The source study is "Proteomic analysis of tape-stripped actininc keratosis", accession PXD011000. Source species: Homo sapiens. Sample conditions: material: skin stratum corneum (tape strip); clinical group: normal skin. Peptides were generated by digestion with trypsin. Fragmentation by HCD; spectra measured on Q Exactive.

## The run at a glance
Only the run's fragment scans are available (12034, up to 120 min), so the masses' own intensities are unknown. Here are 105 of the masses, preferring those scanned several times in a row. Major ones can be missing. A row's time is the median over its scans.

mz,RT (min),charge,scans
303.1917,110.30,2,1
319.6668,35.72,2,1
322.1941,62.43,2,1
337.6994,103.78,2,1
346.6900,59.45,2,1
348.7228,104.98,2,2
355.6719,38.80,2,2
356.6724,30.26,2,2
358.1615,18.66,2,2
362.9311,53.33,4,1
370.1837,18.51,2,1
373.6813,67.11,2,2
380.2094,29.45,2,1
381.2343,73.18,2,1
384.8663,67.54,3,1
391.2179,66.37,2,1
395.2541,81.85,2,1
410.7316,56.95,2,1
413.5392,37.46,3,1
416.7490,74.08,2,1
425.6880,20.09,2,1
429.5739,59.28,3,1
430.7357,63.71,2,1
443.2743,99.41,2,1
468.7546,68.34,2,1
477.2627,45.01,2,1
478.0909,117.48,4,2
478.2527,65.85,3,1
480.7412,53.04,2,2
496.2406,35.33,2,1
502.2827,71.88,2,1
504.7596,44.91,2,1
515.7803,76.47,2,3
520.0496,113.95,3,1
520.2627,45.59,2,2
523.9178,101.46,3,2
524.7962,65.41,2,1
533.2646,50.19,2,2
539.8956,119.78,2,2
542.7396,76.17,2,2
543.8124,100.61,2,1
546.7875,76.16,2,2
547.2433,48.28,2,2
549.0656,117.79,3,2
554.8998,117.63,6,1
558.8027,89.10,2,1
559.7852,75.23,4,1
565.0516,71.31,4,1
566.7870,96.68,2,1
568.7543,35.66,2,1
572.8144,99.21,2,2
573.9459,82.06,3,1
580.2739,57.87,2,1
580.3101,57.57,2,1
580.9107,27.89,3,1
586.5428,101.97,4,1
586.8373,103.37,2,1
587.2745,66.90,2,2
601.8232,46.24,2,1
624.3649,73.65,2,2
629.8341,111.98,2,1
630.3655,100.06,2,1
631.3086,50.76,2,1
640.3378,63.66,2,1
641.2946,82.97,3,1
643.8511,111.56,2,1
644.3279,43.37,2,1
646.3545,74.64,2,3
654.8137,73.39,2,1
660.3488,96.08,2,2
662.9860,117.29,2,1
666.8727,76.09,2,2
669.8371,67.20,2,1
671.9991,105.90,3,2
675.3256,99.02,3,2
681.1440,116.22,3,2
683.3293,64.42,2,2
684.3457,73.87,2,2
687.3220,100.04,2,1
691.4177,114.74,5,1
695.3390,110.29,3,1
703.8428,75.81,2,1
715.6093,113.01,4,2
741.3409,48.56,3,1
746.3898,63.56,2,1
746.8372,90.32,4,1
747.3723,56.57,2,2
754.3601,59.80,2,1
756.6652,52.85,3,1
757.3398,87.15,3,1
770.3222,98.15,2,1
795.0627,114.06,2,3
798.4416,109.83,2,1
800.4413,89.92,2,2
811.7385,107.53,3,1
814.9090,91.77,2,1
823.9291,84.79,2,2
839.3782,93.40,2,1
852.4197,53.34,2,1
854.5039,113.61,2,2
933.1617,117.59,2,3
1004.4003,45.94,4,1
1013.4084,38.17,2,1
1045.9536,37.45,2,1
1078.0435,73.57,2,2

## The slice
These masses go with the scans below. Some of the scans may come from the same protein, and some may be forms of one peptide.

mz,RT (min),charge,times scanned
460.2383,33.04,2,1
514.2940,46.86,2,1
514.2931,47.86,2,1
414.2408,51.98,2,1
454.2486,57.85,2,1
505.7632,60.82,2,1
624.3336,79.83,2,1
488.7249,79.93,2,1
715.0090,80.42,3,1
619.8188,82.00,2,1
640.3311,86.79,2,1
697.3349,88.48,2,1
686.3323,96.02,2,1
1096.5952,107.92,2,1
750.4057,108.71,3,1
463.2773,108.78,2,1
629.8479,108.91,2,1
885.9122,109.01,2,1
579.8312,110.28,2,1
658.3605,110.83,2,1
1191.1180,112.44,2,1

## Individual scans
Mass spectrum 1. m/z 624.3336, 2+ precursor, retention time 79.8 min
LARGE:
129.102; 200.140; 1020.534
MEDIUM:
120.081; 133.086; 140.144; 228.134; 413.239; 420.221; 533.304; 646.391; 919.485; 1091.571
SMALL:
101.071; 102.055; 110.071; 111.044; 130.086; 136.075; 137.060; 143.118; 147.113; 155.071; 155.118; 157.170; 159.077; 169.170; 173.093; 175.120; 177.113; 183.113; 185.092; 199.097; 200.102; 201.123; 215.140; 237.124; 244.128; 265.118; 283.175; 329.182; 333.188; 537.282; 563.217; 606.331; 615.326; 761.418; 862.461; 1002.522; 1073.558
Best candidate: (+57.02)-VATGTDLLSGTR
Chance of being right: 0.80
Peak identities: [(129.102, "a_1"), (159.077, "internal TG"), (173.093, "internal AT"), (175.120, "y_1"), (183.113, "internal LS-H2O"), (200.140, "a_2"), (201.123, "internal LS"), (228.134, "b_2"), (329.182, "b_3"), (333.188, "y_3"), (420.221, "y_4"), (533.304, "y_5"), (537.282, "y_11-H2O^2"), (615.326, "precursor-H2O^2"), (646.391, "y_6"), (761.418, "y_7"), (862.461, "y_8"), (919.485, "y_9"), (1002.522, "y_10-H2O"), (1020.534, "y_10"), (1073.558, "b_11"), (1091.571, "y_11")]

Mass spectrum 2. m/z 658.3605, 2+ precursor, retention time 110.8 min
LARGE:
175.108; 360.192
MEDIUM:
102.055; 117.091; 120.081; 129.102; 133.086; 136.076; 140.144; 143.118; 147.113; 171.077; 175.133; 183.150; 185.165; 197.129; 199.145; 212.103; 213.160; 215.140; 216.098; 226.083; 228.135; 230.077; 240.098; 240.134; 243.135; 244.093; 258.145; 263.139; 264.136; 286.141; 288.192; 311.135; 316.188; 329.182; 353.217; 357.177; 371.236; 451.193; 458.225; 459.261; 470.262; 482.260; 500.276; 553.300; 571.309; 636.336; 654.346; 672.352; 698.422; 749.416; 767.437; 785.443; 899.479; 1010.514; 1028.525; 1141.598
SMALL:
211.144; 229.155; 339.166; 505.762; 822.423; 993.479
Best candidate: none found

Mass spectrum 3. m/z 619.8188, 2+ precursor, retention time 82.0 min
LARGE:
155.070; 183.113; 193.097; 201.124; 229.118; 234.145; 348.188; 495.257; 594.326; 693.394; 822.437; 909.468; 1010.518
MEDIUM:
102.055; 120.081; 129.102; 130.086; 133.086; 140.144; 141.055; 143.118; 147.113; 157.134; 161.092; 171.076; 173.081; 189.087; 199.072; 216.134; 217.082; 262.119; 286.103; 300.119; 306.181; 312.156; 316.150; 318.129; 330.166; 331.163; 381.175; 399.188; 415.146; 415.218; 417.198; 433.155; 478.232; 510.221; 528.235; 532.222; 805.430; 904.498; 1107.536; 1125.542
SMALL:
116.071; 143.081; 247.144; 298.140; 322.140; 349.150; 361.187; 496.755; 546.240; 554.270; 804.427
Best candidate: LDTSEVVFNSK
Chance of being right: 0.99
Peak identities: [(102.055, "E immonium"), (120.081, "F immonium"), (129.102, "y_1-H2O"), (130.086, "y_1-NH3"), (147.113, "y_1"), (161.092, "internal TS-CO"), (171.076, "internal TS-H2O"), (189.087, "internal TS"), (199.072, "internal DT-H2O"), (201.124, "a_2"), (216.134, "y_2-H2O"), (217.082, "internal DT"), (229.118, "b_2"), (234.145, "y_2"), (247.144, "internal VF"), (262.119, "internal FN"), (298.140, "internal SEV-H2O"), (300.119, "internal TSE-H2O"), (312.156, "b_3-H2O"), (316.150, "internal SEV"), (318.129, "internal TSE"), (330.166, "b_3"), (331.163, "y_3-NH3"), (348.188, "y_3"), (349.150, "internal FNS"), (361.187, "internal VFN"), (399.188, "b_4-H2O"), (415.218, "internal SEVV"), (417.198, "b_4"), (433.155, "internal DTSE"), (478.232, "y_4-NH3"), (495.257, "y_4"), (496.755, "y_9-H2O^2"), (528.235, "b_5-H2O"), (546.240, "b_5"), (554.270, "y_10-H2O^2"), (594.326, "y_5"), (693.394, "y_6"), (804.427, "y_7-H2O"), (822.437, "y_7"), (909.468, "y_8"), (1010.518, "y_9"), (1107.536, "y_10-H2O"), (1125.542, "y_10")]

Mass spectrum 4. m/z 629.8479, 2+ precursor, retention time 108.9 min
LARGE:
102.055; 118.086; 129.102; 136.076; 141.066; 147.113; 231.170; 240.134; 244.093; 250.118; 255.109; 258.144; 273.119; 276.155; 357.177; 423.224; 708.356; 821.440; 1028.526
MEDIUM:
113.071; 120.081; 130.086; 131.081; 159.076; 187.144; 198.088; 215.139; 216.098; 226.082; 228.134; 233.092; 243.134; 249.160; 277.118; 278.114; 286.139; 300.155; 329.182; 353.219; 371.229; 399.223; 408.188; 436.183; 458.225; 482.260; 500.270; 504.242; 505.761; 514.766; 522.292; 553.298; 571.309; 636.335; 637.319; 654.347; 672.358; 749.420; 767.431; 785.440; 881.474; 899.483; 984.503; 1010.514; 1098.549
Best candidate: EKLEATINELV
Chance of being right: 0.99
Peak identities: [(102.055, "a_1"), (118.086, "y_1"), (231.170, "y_2"), (240.134, "b_2-H2O"), (258.144, "b_2"), (329.182, "internal TIN"), (353.219, "b_3-H2O"), (357.177, "internal INE"), (371.229, "b_3"), (458.225, "internal TINE"), (482.260, "b_4-H2O"), (500.270, "b_4"), (505.761, "b_9-H2O^2"), (514.766, "b_9^2"), (553.298, "b_5-H2O"), (571.309, "b_5"), (654.347, "b_6-H2O"), (672.358, "b_6"), (767.431, "b_7-H2O"), (785.440, "b_7"), (881.474, "b_8-H2O"), (899.483, "b_8"), (1010.514, "b_9-H2O"), (1028.526, "b_9")]
Likely interfering peptide: GTNYLADVFEK (2+), giving y_1 147.113, b_2 159.076, b_3 273.119, y_2 276.155, y_3 423.224, b_4 436.183, y_4 522.292, y_5 637.319, y_6 708.356, y_7 821.440, y_8 984.503, y_9 1098.549

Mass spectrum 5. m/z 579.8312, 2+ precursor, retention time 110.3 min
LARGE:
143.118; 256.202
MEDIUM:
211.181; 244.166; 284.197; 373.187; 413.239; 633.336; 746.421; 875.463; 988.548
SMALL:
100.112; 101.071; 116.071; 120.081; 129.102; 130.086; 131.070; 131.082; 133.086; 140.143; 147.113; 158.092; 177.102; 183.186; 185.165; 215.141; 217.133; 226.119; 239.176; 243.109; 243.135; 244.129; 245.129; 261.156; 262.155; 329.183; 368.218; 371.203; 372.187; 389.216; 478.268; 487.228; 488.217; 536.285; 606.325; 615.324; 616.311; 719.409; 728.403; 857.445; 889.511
Best candidate: (+57.02)-IIELPFQNK
Chance of being right: 0.90
Peak identities: [(101.071, "Q immonium"), (120.081, "F immonium"), (129.102, "y_1-H2O"), (130.086, "y_1-NH3"), (143.118, "a_1"), (147.113, "y_1"), (215.141, "internal IE-CO"), (217.133, "internal PF-CO"), (243.109, "internal QN"), (243.135, "internal IE"), (244.129, "y_2-NH3"), (245.129, "internal PF"), (256.202, "a_2"), (261.156, "y_2"), (284.197, "b_2"), (371.203, "y_3-H2O"), (372.187, "y_3-NH3"), (373.187, "internal PFQ"), (389.216, "y_3"), (413.239, "b_3"), (487.228, "internal PFQN"), (536.285, "y_4"), (616.311, "y_5-NH3"), (633.336, "y_5"), (746.421, "y_6"), (857.445, "y_7-H2O"), (875.463, "y_7"), (988.548, "y_8")]

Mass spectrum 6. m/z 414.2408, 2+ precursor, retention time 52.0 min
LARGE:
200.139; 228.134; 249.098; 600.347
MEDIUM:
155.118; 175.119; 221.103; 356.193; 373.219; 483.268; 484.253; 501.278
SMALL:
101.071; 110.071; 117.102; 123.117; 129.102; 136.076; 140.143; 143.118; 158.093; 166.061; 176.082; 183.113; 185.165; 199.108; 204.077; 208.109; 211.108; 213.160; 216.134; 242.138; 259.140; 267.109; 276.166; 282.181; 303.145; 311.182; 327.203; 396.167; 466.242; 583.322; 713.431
Best candidate: (+57.02)-GLVQPTR
Chance of being right: 0.85
Peak identities: [(101.071, "Q immonium"), (158.093, "y_1-NH3"), (175.119, "y_1"), (185.165, "internal LV-CO"), (199.108, "internal PT"), (200.139, "a_2"), (213.160, "internal LV"), (228.134, "b_2"), (242.138, "y_4-H2O^2"), (259.140, "y_2-NH3"), (276.166, "y_2"), (327.203, "b_3"), (356.193, "y_3-NH3"), (373.219, "y_3"), (483.268, "y_4-H2O"), (484.253, "y_4-NH3"), (501.278, "y_4"), (583.322, "y_5-NH3"), (600.347, "y_5"), (713.431, "y_6")]

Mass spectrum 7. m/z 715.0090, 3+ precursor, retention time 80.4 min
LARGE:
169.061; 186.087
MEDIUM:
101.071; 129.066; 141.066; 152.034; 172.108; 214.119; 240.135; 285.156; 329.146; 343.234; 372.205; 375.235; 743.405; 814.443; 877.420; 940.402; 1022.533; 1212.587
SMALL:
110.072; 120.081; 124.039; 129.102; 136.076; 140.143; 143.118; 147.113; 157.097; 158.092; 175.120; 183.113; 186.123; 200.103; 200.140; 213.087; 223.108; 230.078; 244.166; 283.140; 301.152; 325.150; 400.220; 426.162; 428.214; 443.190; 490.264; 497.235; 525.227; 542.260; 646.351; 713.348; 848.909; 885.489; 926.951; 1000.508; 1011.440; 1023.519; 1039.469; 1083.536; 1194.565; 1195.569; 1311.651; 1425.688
Best candidate: no peptide assigned

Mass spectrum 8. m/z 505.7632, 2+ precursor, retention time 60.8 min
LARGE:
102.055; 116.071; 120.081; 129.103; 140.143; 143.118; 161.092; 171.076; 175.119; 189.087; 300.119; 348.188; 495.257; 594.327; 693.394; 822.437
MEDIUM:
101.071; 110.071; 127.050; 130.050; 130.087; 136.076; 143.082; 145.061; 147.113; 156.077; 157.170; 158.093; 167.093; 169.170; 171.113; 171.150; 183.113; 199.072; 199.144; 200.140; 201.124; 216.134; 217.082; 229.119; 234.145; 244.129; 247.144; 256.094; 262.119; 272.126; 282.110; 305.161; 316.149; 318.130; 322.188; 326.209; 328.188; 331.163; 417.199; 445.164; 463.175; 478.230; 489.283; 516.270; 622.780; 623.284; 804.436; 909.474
Compared with scan 3, the neutral mass is about 228.11 Da lighter. The peaks in common include that scan's y_1, y_2, y_3, y_4, y_5, y_6, y_7 and y_8. Moved by the same mass: that scan's b_4 to 189.087 (b_2 here), b_5 to 318.130 (b_3 here).
Best candidate: TSEVVFNSK
Chance of being right: 0.99
Peak identities: [(102.055, "E immonium"), (120.081, "F immonium"), (129.103, "y_1-H2O"), (130.087, "y_1-NH3"), (147.113, "y_1"), (161.092, "a_2"), (171.076, "b_2-H2O"), (171.150, "internal VV-CO"), (189.087, "b_2"), (199.072, "internal SE-H2O"), (199.144, "internal VV"), (201.124, "internal EV-CO"), (216.134, "y_2-H2O"), (217.082, "internal SE"), (229.119, "internal EV"), (234.145, "y_2"), (247.144, "internal VF"), (262.119, "internal FN"), (300.119, "b_3-H2O"), (316.149, "internal SEV"), (318.130, "b_3"), (328.188, "internal EVV"), (331.163, "y_3-NH3"), (348.188, "y_3"), (417.199, "b_4"), (478.230, "y_4-NH3"), (495.257, "y_4"), (516.270, "b_5"), (594.327, "y_5"), (693.394, "y_6"), (822.437, "y_7"), (909.474, "y_8")]

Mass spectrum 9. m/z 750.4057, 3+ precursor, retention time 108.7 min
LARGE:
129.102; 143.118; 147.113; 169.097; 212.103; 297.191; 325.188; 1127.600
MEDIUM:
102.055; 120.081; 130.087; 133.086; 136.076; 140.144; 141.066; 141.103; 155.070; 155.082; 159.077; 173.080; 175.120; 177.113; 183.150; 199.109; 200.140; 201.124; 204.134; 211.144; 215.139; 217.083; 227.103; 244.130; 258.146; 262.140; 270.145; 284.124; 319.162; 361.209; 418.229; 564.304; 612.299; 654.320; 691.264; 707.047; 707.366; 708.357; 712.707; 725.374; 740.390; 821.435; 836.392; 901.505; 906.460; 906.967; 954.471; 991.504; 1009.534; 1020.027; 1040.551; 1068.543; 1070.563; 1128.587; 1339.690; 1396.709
Best candidate: IPGGLSEAKPATPEIQE(+57.02)IVDK
Chance of being right: 0.55
Competing matches: IPGGLSEAKPATPEIQEIVD(+57.02)K - 0.05; IPGGLSEAKPATPE(+57.02)IQEIVDK - 0.05
The site of the modification is ambiguous.
Peak identities, taking the likeliest candidate: [(102.055, "E immonium"), (129.102, "y_1-H2O"), (130.087, "y_1-NH3"), (147.113, "y_1"), (183.150, "a_2"), (211.144, "b_2"), (212.103, "internal PGG"), (244.130, "y_2-H2O"), (258.146, "internal GLS"), (262.140, "y_2"), (270.145, "internal PAT"), (297.191, "a_4"), (325.188, "b_4"), (361.209, "y_3"), (564.304, "y_9^2"), (707.366, "b_8-H2O"), (712.707, "y_20^3"), (725.374, "b_8"), (901.505, "y_7"), (906.460, "y_16^2"), (1020.027, "y_19^2"), (1068.543, "y_20^2"), (1127.600, "y_9"), (1396.709, "y_12")]

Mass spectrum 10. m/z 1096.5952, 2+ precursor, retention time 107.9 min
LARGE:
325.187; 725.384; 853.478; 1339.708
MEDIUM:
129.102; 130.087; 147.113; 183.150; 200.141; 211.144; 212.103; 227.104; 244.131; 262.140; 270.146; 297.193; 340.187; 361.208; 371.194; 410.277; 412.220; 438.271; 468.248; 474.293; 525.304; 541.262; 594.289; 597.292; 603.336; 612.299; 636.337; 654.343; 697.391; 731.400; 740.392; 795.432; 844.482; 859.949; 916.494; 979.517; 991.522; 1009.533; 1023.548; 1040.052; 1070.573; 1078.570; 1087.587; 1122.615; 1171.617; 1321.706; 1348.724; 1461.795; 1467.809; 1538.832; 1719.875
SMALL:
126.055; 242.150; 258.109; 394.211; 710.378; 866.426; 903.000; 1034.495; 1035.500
Best candidate: IPGGLSEAKPATPEIQEIVDK
Chance of being right: 0.99
Peak identities: [(129.102, "y_1-H2O"), (130.087, "y_1-NH3"), (147.113, "y_1"), (183.150, "a_2"), (200.141, "internal AK"), (211.144, "b_2"), (212.103, "internal PGG"), (227.104, "internal PE"), (242.150, "internal IQ"), (244.131, "y_2-H2O"), (258.109, "internal QE"), (262.140, "y_2"), (270.146, "internal PAT"), (297.193, "a_4"), (325.187, "b_4"), (340.187, "internal PEI"), (361.208, "y_3"), (371.194, "internal EIQ"), (410.277, "a_5"), (412.220, "internal PGGLS"), (438.271, "b_5"), (468.248, "internal PEIQ"), (474.293, "y_4"), (525.304, "b_6"), (541.262, "internal PGGLSE"), (597.292, "internal PEIQE"), (603.336, "y_5"), (636.337, "b_7-H2O"), (654.343, "b_7"), (697.391, "a_8"), (725.384, "b_8"), (731.400, "y_6"), (795.432, "b_16^2"), (844.482, "y_7"), (853.478, "b_9"), (859.949, "b_17^2"), (916.494, "b_18^2"), (991.522, "y_19^2"), (1023.548, "b_20^2"), (1040.052, "y_20^2"), (1070.573, "y_9"), (1087.587, "precursor-H2O^2"), (1122.615, "b_12"), (1171.617, "y_10"), (1321.706, "y_12-H2O"), (1339.708, "y_12"), (1461.795, "b_15"), (1467.809, "y_13"), (1538.832, "y_14")]

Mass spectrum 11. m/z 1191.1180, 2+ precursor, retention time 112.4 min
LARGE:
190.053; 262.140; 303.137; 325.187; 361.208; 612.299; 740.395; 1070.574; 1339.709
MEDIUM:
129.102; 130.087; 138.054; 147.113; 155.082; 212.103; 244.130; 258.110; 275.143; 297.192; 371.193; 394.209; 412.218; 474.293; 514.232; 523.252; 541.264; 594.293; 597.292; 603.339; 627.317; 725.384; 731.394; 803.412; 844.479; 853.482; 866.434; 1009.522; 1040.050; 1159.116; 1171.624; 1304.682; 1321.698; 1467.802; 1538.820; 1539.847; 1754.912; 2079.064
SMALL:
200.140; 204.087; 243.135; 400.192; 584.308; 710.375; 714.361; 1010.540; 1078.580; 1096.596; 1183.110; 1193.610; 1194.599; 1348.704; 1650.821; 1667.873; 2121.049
Relative to scan 10, this peptide measures about 189.05 Da heavier. Shared peaks include scan 10's y_5, y_6, y_7, y_9, y_10, y_12, y_13 and y_20^2. Shifted by that mass: scan 10's b_2 to 400.192 (b_3 here), b_4 to 514.232 (b_5 here), b_5 to 627.317 (b_6 here), b_15 to 1650.821 (b_16 here).
Best candidate: (+42.01)-M(+15.99)IPGGLSEAKPATPEIQEIVDK
Chance of being right: 0.99
Peak identities: [(129.102, "y_1-H2O"), (130.087, "y_1-NH3"), (147.113, "y_1"), (155.082, "internal PG"), (190.053, "b_1"), (200.140, "internal AK"), (212.103, "internal PGG"), (243.135, "internal EI"), (244.130, "y_2-H2O"), (258.110, "internal QE"), (262.140, "y_2"), (275.143, "a_2"), (297.192, "internal AKP"), (303.137, "b_2"), (325.187, "internal IPGG"), (361.208, "y_3"), (371.193, "internal EIQ"), (400.192, "b_3"), (412.218, "internal PGGLS"), (474.293, "y_4"), (514.232, "b_5"), (541.264, "internal PGGLSE"), (597.292, "b_12-NH3^2"), (603.339, "y_5"), (627.317, "b_6"), (710.375, "internal PEIQEI"), (731.394, "y_6"), (844.479, "y_7"), (1040.050, "y_20^2"), (1070.574, "y_9"), (1096.596, "y_21^2"), (1159.116, "precursor-CH4SO^2"), (1171.624, "y_10"), (1321.698, "y_12-H2O"), (1339.709, "y_12"), (1467.802, "y_13"), (1650.821, "b_16"), (1667.873, "y_15"), (1754.912, "y_16")]

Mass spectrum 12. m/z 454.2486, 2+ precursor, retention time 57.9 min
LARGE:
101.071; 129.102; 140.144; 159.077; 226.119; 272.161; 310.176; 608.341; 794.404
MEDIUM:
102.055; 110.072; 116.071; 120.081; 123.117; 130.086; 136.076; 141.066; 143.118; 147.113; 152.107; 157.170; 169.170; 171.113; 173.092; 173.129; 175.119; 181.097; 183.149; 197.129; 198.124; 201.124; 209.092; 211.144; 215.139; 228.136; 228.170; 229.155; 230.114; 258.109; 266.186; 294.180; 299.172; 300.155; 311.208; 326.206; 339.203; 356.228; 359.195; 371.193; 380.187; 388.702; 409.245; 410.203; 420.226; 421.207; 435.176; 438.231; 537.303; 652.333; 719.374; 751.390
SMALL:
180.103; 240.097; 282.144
Best candidate: (+57.02)-LEAVQYK
Chance of being right: 0.80
Competing matches: LE(+57.02)AVQYK - 0.10
The site of the modification is ambiguous.
Peak identities, taking the likeliest candidate: [(101.071, "Q immonium"), (102.055, "E immonium"), (129.102, "y_1-H2O"), (130.086, "y_1-NH3"), (136.076, "Y immonium"), (143.118, "a_1"), (147.113, "y_1"), (171.113, "b_1"), (272.161, "a_2"), (282.144, "b_2-H2O"), (299.172, "internal AVQ"), (300.155, "b_2"), (310.176, "y_2"), (371.193, "b_3"), (420.226, "y_3-H2O"), (421.207, "y_3-NH3"), (438.231, "y_3"), (537.303, "y_4"), (608.341, "y_5"), (719.374, "y_6-H2O")]

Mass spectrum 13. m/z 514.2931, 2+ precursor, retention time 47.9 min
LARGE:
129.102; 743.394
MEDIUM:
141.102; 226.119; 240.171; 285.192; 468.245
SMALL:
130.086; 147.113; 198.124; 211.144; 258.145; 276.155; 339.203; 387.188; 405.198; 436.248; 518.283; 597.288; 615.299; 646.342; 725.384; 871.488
Best candidate: (+57.02)-VKPQLEEK
Chance of being right: 0.90
Peak identities: [(129.102, "a_1"), (130.086, "y_1-NH3"), (147.113, "y_1"), (198.124, "internal PQ-CO"), (226.119, "internal PQ"), (258.145, "y_2-H2O"), (276.155, "y_2"), (285.192, "b_2"), (339.203, "internal PQL"), (387.188, "y_3-H2O"), (405.198, "y_3"), (436.248, "y_7^2"), (468.245, "internal PQLE"), (518.283, "y_4"), (597.288, "internal PQLEE"), (646.342, "y_5"), (725.384, "y_6-H2O"), (743.394, "y_6"), (871.488, "y_7")]

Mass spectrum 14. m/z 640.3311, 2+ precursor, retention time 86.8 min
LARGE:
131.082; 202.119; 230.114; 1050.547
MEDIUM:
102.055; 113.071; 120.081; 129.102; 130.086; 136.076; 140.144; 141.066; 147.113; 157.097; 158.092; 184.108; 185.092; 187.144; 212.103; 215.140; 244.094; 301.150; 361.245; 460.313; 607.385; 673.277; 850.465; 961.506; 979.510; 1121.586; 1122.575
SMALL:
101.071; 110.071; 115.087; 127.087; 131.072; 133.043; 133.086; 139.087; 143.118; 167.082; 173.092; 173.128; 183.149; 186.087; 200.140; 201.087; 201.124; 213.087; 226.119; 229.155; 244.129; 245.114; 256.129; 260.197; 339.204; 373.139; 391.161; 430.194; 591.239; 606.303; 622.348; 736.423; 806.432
Best candidate: (+57.02)-TAAENEFVTLK
Chance of being right: 0.85
Peak identities: [(102.055, "E immonium"), (120.081, "F immonium"), (129.102, "y_1-H2O"), (130.086, "y_1-NH3"), (131.082, "a_1"), (147.113, "y_1"), (173.092, "internal AE-CO"), (173.128, "internal VT-CO"), (187.144, "internal TL-CO"), (201.087, "internal AE"), (201.124, "internal VT"), (202.119, "a_2"), (212.103, "b_2-H2O"), (215.140, "internal TL"), (230.114, "b_2"), (244.094, "internal EN"), (260.197, "y_2"), (301.150, "b_3"), (361.245, "y_3"), (391.161, "internal NEF"), (430.194, "b_4"), (460.313, "y_4"), (607.385, "y_5"), (673.277, "b_6"), (736.423, "y_6"), (850.465, "y_7"), (961.506, "y_8-H2O"), (979.510, "y_8"), (1050.547, "y_9"), (1121.586, "y_10")]

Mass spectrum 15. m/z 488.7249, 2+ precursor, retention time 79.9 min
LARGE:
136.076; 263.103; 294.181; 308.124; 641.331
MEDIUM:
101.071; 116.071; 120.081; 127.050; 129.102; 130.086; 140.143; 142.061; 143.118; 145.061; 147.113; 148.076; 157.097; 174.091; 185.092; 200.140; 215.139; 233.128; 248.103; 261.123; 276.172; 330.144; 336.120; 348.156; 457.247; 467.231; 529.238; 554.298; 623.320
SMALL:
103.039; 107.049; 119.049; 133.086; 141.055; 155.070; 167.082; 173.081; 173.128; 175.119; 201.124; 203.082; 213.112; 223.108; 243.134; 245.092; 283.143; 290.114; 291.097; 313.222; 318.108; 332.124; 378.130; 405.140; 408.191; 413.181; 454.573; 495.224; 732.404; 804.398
Best candidate: (+57.02)-DYSPYFK
Chance of being right: 0.85
Competing matches: D(+57.02)YSPYFK - 0.05
The site of the modification is ambiguous.
Peak identities, taking the likeliest candidate: [(120.081, "F immonium"), (129.102, "y_1-H2O"), (130.086, "y_1-NH3"), (136.076, "Y immonium"), (145.061, "a_1"), (147.113, "y_1"), (157.097, "internal SP-CO"), (167.082, "internal SP-H2O"), (185.092, "internal SP"), (233.128, "internal PY-CO"), (261.123, "internal PY"), (276.172, "y_2-H2O"), (294.181, "y_2"), (308.124, "a_2"), (318.108, "b_2-H2O"), (330.144, "internal YSP-H2O"), (336.120, "b_2"), (348.156, "internal YSP"), (405.140, "b_3-H2O"), (408.191, "internal PYF"), (457.247, "y_3"), (495.224, "internal SPYF"), (554.298, "y_4"), (623.320, "y_5-H2O"), (641.331, "y_5"), (804.398, "y_6")]

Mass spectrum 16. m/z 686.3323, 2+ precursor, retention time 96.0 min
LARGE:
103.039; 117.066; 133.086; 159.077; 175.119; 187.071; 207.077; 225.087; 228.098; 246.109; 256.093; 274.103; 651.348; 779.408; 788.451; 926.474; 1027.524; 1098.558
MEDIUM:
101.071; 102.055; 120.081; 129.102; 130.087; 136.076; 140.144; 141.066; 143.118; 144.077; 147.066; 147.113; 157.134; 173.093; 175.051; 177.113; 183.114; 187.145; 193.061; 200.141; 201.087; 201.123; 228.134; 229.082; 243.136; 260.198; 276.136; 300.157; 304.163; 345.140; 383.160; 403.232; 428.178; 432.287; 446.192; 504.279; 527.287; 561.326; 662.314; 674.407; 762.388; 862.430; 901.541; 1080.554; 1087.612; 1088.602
Best candidate: (+57.02)-SEATFQFTVER
Chance of being right: 0.60
Competing matches: SE(+57.02)ATFQFTVER - 0.10
The site of the modification is ambiguous.
Peak identities, taking the likeliest candidate: [(101.071, "Q immonium"), (102.055, "E immonium"), (117.066, "a_1"), (120.081, "F immonium"), (173.093, "internal AT"), (175.119, "y_1"), (183.114, "internal TV-H2O"), (201.087, "internal EA"), (201.123, "internal TV"), (246.109, "a_2"), (256.093, "b_2-H2O"), (274.103, "b_2"), (276.136, "internal FQ"), (304.163, "y_2"), (345.140, "b_3"), (403.232, "y_3"), (428.178, "b_4-H2O"), (446.192, "b_4"), (504.279, "y_4"), (651.348, "y_5"), (762.388, "y_6-NH3"), (779.408, "y_6"), (926.474, "y_7"), (1027.524, "y_8"), (1080.554, "y_9-H2O"), (1098.558, "y_9")]

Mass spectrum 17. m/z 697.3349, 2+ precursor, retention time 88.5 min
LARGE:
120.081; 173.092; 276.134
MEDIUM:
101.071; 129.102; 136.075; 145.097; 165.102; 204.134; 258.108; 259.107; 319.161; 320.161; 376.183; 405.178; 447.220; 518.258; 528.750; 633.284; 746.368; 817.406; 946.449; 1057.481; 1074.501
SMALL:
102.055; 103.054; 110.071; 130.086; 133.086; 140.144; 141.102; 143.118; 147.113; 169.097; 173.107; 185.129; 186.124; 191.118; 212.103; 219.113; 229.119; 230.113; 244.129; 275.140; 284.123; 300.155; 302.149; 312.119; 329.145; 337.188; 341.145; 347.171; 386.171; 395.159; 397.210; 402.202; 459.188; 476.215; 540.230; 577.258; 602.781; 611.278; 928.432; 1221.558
Best candidate: TAFQEALDAAGD(+57.02)K
Chance of being right: 0.65
Peak identities: [(101.071, "Q immonium"), (102.055, "E immonium"), (120.081, "F immonium"), (129.102, "y_1-H2O"), (130.086, "y_1-NH3"), (145.097, "a_2"), (147.113, "y_1"), (173.092, "b_2"), (185.129, "internal AL"), (191.118, "internal AF-CO"), (219.113, "internal AF"), (229.119, "internal LD"), (230.113, "internal QE-CO"), (258.108, "internal QE"), (276.134, "internal FQ"), (300.155, "internal ALD"), (302.149, "b_3-H2O"), (319.161, "y_2"), (320.161, "b_3"), (329.145, "internal QEA"), (347.171, "internal AFQ"), (376.183, "y_3"), (405.178, "internal FQE"), (447.220, "y_4"), (476.215, "internal AFQE"), (518.258, "y_5"), (528.750, "y_10-H2O^2"), (577.258, "b_5"), (602.781, "y_11-NH3^2"), (633.284, "y_6"), (746.368, "y_7"), (817.406, "y_8"), (928.432, "y_9-H2O"), (946.449, "y_9"), (1074.501, "y_10")]

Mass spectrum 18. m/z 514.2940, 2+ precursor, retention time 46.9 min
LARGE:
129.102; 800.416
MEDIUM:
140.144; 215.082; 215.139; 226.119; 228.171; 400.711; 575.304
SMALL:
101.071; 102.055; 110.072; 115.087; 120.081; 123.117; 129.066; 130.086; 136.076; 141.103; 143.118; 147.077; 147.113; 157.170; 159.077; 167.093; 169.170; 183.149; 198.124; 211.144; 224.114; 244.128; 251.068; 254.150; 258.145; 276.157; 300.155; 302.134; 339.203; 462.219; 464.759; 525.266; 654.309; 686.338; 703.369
Best candidate: VKPQLE(+57.02)EK
Chance of being right: 0.75
Peak identities: [(101.071, "Q immonium"), (102.055, "E immonium"), (129.102, "y_1-H2O"), (130.086, "y_1-NH3"), (147.113, "y_1"), (211.144, "b_2-NH3"), (228.171, "b_2"), (258.145, "y_2-H2O"), (276.157, "y_2"), (339.203, "internal PQL"), (400.711, "y_6^2"), (462.219, "y_3"), (464.759, "y_7^2"), (525.266, "internal PQLE(+57.02)"), (575.304, "y_4"), (654.309, "internal PQLE(+57.02)E"), (686.338, "y_5-NH3"), (703.369, "y_5"), (800.416, "y_6")]

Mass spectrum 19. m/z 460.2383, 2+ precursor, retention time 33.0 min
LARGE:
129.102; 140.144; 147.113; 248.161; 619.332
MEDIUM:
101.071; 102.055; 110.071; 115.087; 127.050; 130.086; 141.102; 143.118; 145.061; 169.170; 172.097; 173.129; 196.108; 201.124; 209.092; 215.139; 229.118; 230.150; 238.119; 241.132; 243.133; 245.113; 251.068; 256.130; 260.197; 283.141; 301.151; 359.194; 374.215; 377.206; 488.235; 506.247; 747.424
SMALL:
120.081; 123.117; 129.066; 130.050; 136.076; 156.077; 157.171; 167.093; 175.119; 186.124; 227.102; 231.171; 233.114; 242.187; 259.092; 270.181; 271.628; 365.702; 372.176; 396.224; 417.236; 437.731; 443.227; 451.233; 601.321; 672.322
Best candidate: (+57.02)-DKLEETK
Chance of being right: 0.90
Peak identities: [(102.055, "E immonium"), (129.102, "y_1-H2O"), (130.086, "y_1-NH3"), (145.061, "a_1"), (147.113, "y_1"), (230.150, "y_2-H2O"), (245.113, "y_4-NH3^2"), (248.161, "y_2"), (283.141, "b_2-H2O"), (301.151, "b_2"), (359.194, "y_3-H2O"), (365.702, "y_6-NH3^2"), (372.176, "internal LEE"), (374.215, "y_6^2"), (377.206, "y_3"), (396.224, "b_3-H2O"), (451.233, "precursor-H2O^2"), (488.235, "y_4-H2O"), (506.247, "y_4"), (601.321, "y_5-H2O"), (619.332, "y_5"), (672.322, "b_5"), (747.424, "y_6")]

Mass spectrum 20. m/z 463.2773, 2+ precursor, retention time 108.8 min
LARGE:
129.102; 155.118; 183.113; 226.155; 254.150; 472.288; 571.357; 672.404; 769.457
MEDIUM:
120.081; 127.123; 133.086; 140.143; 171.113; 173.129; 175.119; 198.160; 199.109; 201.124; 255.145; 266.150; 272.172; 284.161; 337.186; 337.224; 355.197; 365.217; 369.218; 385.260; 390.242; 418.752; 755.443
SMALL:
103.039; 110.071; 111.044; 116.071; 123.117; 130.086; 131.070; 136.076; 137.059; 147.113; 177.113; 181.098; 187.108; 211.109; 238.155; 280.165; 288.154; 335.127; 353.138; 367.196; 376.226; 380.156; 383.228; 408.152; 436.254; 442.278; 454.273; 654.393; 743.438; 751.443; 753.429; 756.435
Best candidate: (+57.02)-LSPVISPR
Chance of being right: 0.85
Peak identities: [(171.113, "b_1"), (175.119, "y_1"), (255.145, "y_2-NH3"), (266.150, "internal SPV-H2O"), (272.172, "y_2"), (284.161, "internal SPV"), (337.186, "b_3-H2O"), (355.197, "b_3"), (369.218, "y_7-H2O^2"), (436.254, "b_4-H2O"), (472.288, "y_4"), (571.357, "y_5"), (751.443, "b_7"), (755.443, "y_7")]

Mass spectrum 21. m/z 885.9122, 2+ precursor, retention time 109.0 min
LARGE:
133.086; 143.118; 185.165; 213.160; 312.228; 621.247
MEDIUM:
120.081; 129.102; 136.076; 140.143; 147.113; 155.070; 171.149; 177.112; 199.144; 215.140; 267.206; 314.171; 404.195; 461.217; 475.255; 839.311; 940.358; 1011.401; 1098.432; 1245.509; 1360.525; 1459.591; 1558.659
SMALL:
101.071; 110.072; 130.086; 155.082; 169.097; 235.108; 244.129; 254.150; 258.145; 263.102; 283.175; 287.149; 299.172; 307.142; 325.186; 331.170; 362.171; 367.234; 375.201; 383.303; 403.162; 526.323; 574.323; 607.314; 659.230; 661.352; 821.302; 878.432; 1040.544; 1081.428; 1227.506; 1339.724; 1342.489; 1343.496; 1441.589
Best candidate: LVVVDFSATW(+31.99)C(+57.02)GPC(+57.02)K
Chance of being right: 0.90
Peak identities: [(120.081, "F immonium"), (129.102, "y_1-H2O"), (130.086, "y_1-NH3"), (147.113, "y_1"), (155.082, "internal GP"), (171.149, "internal VV-CO"), (185.165, "a_2"), (199.144, "internal VV"), (213.160, "b_2"), (235.108, "internal FS"), (263.102, "internal DF"), (307.142, "y_2"), (312.228, "b_3"), (314.171, "internal VVD"), (362.171, "internal VDF"), (404.195, "y_3"), (461.217, "y_4"), (526.323, "b_5"), (621.247, "y_5"), (839.311, "y_6"), (940.358, "y_7"), (1011.401, "y_8"), (1098.432, "y_9"), (1245.509, "y_10"), (1343.496, "y_11-NH3"), (1360.525, "y_11"), (1441.589, "y_12-H2O"), (1459.591, "y_12"), (1558.659, "y_13")]

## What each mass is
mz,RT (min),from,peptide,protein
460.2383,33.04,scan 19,(+57.02)-DKLEETK,SERPINB5
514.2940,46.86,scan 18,VKPQLE(+57.02)EK (uncertain),"CSTA, if the peptide is right"
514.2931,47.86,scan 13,(+57.02)-VKPQLEEK,CSTA
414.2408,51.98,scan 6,(+57.02)-GLVQPTR,Glutathione S-transferase class-mu 26 kDa isozyme (P08515)
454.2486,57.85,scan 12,(+57.02)-LEAVQYK (site uncertain),CSTA
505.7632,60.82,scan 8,TSEVVFNSK,LGALS7
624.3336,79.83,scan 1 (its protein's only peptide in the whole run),(+57.02)-VATGTDLLSGTR (uncertain),"ALOX12B, if the peptide is right (rests on one peptide)"
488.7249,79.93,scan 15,(+57.02)-DYSPYFK (site uncertain),KRT14 (or a close relative)
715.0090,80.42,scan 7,no label,-
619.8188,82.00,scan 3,LDTSEVVFNSK,LGALS7
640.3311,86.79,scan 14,(+57.02)-TAAENEFVTLK,KRT6A (or a close relative)
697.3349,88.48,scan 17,TAFQEALDAAGD(+57.02)K (uncertain),"TXN, if the peptide is right"
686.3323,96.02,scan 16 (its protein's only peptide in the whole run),(+57.02)-SEATFQFTVER (uncertain),"USP7, if the peptide is right (rests on one peptide)"
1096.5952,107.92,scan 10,IPGGLSEAKPATPEIQEIVDK,CSTA
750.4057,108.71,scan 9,IPGGLSEAKPATPEIQE(+57.02)IVDK (uncertain),"CSTA, if the peptide is right"
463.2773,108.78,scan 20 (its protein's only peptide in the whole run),(+57.02)-LSPVISPR,PDE4D (or a close relative) (rests on one peptide)
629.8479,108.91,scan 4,EKLEATINELV,TXN
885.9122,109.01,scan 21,LVVVDFSATW(+31.99)C(+57.02)GPC(+57.02)K,TXN
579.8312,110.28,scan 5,(+57.02)-IIELPFQNK,SERPINB5
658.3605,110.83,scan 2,no label,-
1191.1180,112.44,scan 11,(+42.01)-M(+15.99)IPGGLSEAKPATPEIQEIVDK,CSTA

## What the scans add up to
- Scans 3 and 8: 2 peptides of Galectin-7 (LGALS7, P47929). These scans cover residues 55-65 of its 136 residues.
- Scans 4 and 21: 2 peptides of Thioredoxin (TXN, P10599). These scans cover residues 22-36 and 95-105 of its 105 residues. Scan 17 may belong here too.
- Scans 5 and 19: 2 peptides of Serpin B5 (SERPINB5, P36952). These scans cover residues 123-129 and 216-224 of its 375 residues.
- Scans 10, 11, 12 and 13: 4 peptides of Cystatin-A (CSTA, P01040). These scans cover residues 1-30 and 38-44 of its 98 residues. Scans 9 and 18 may belong here too.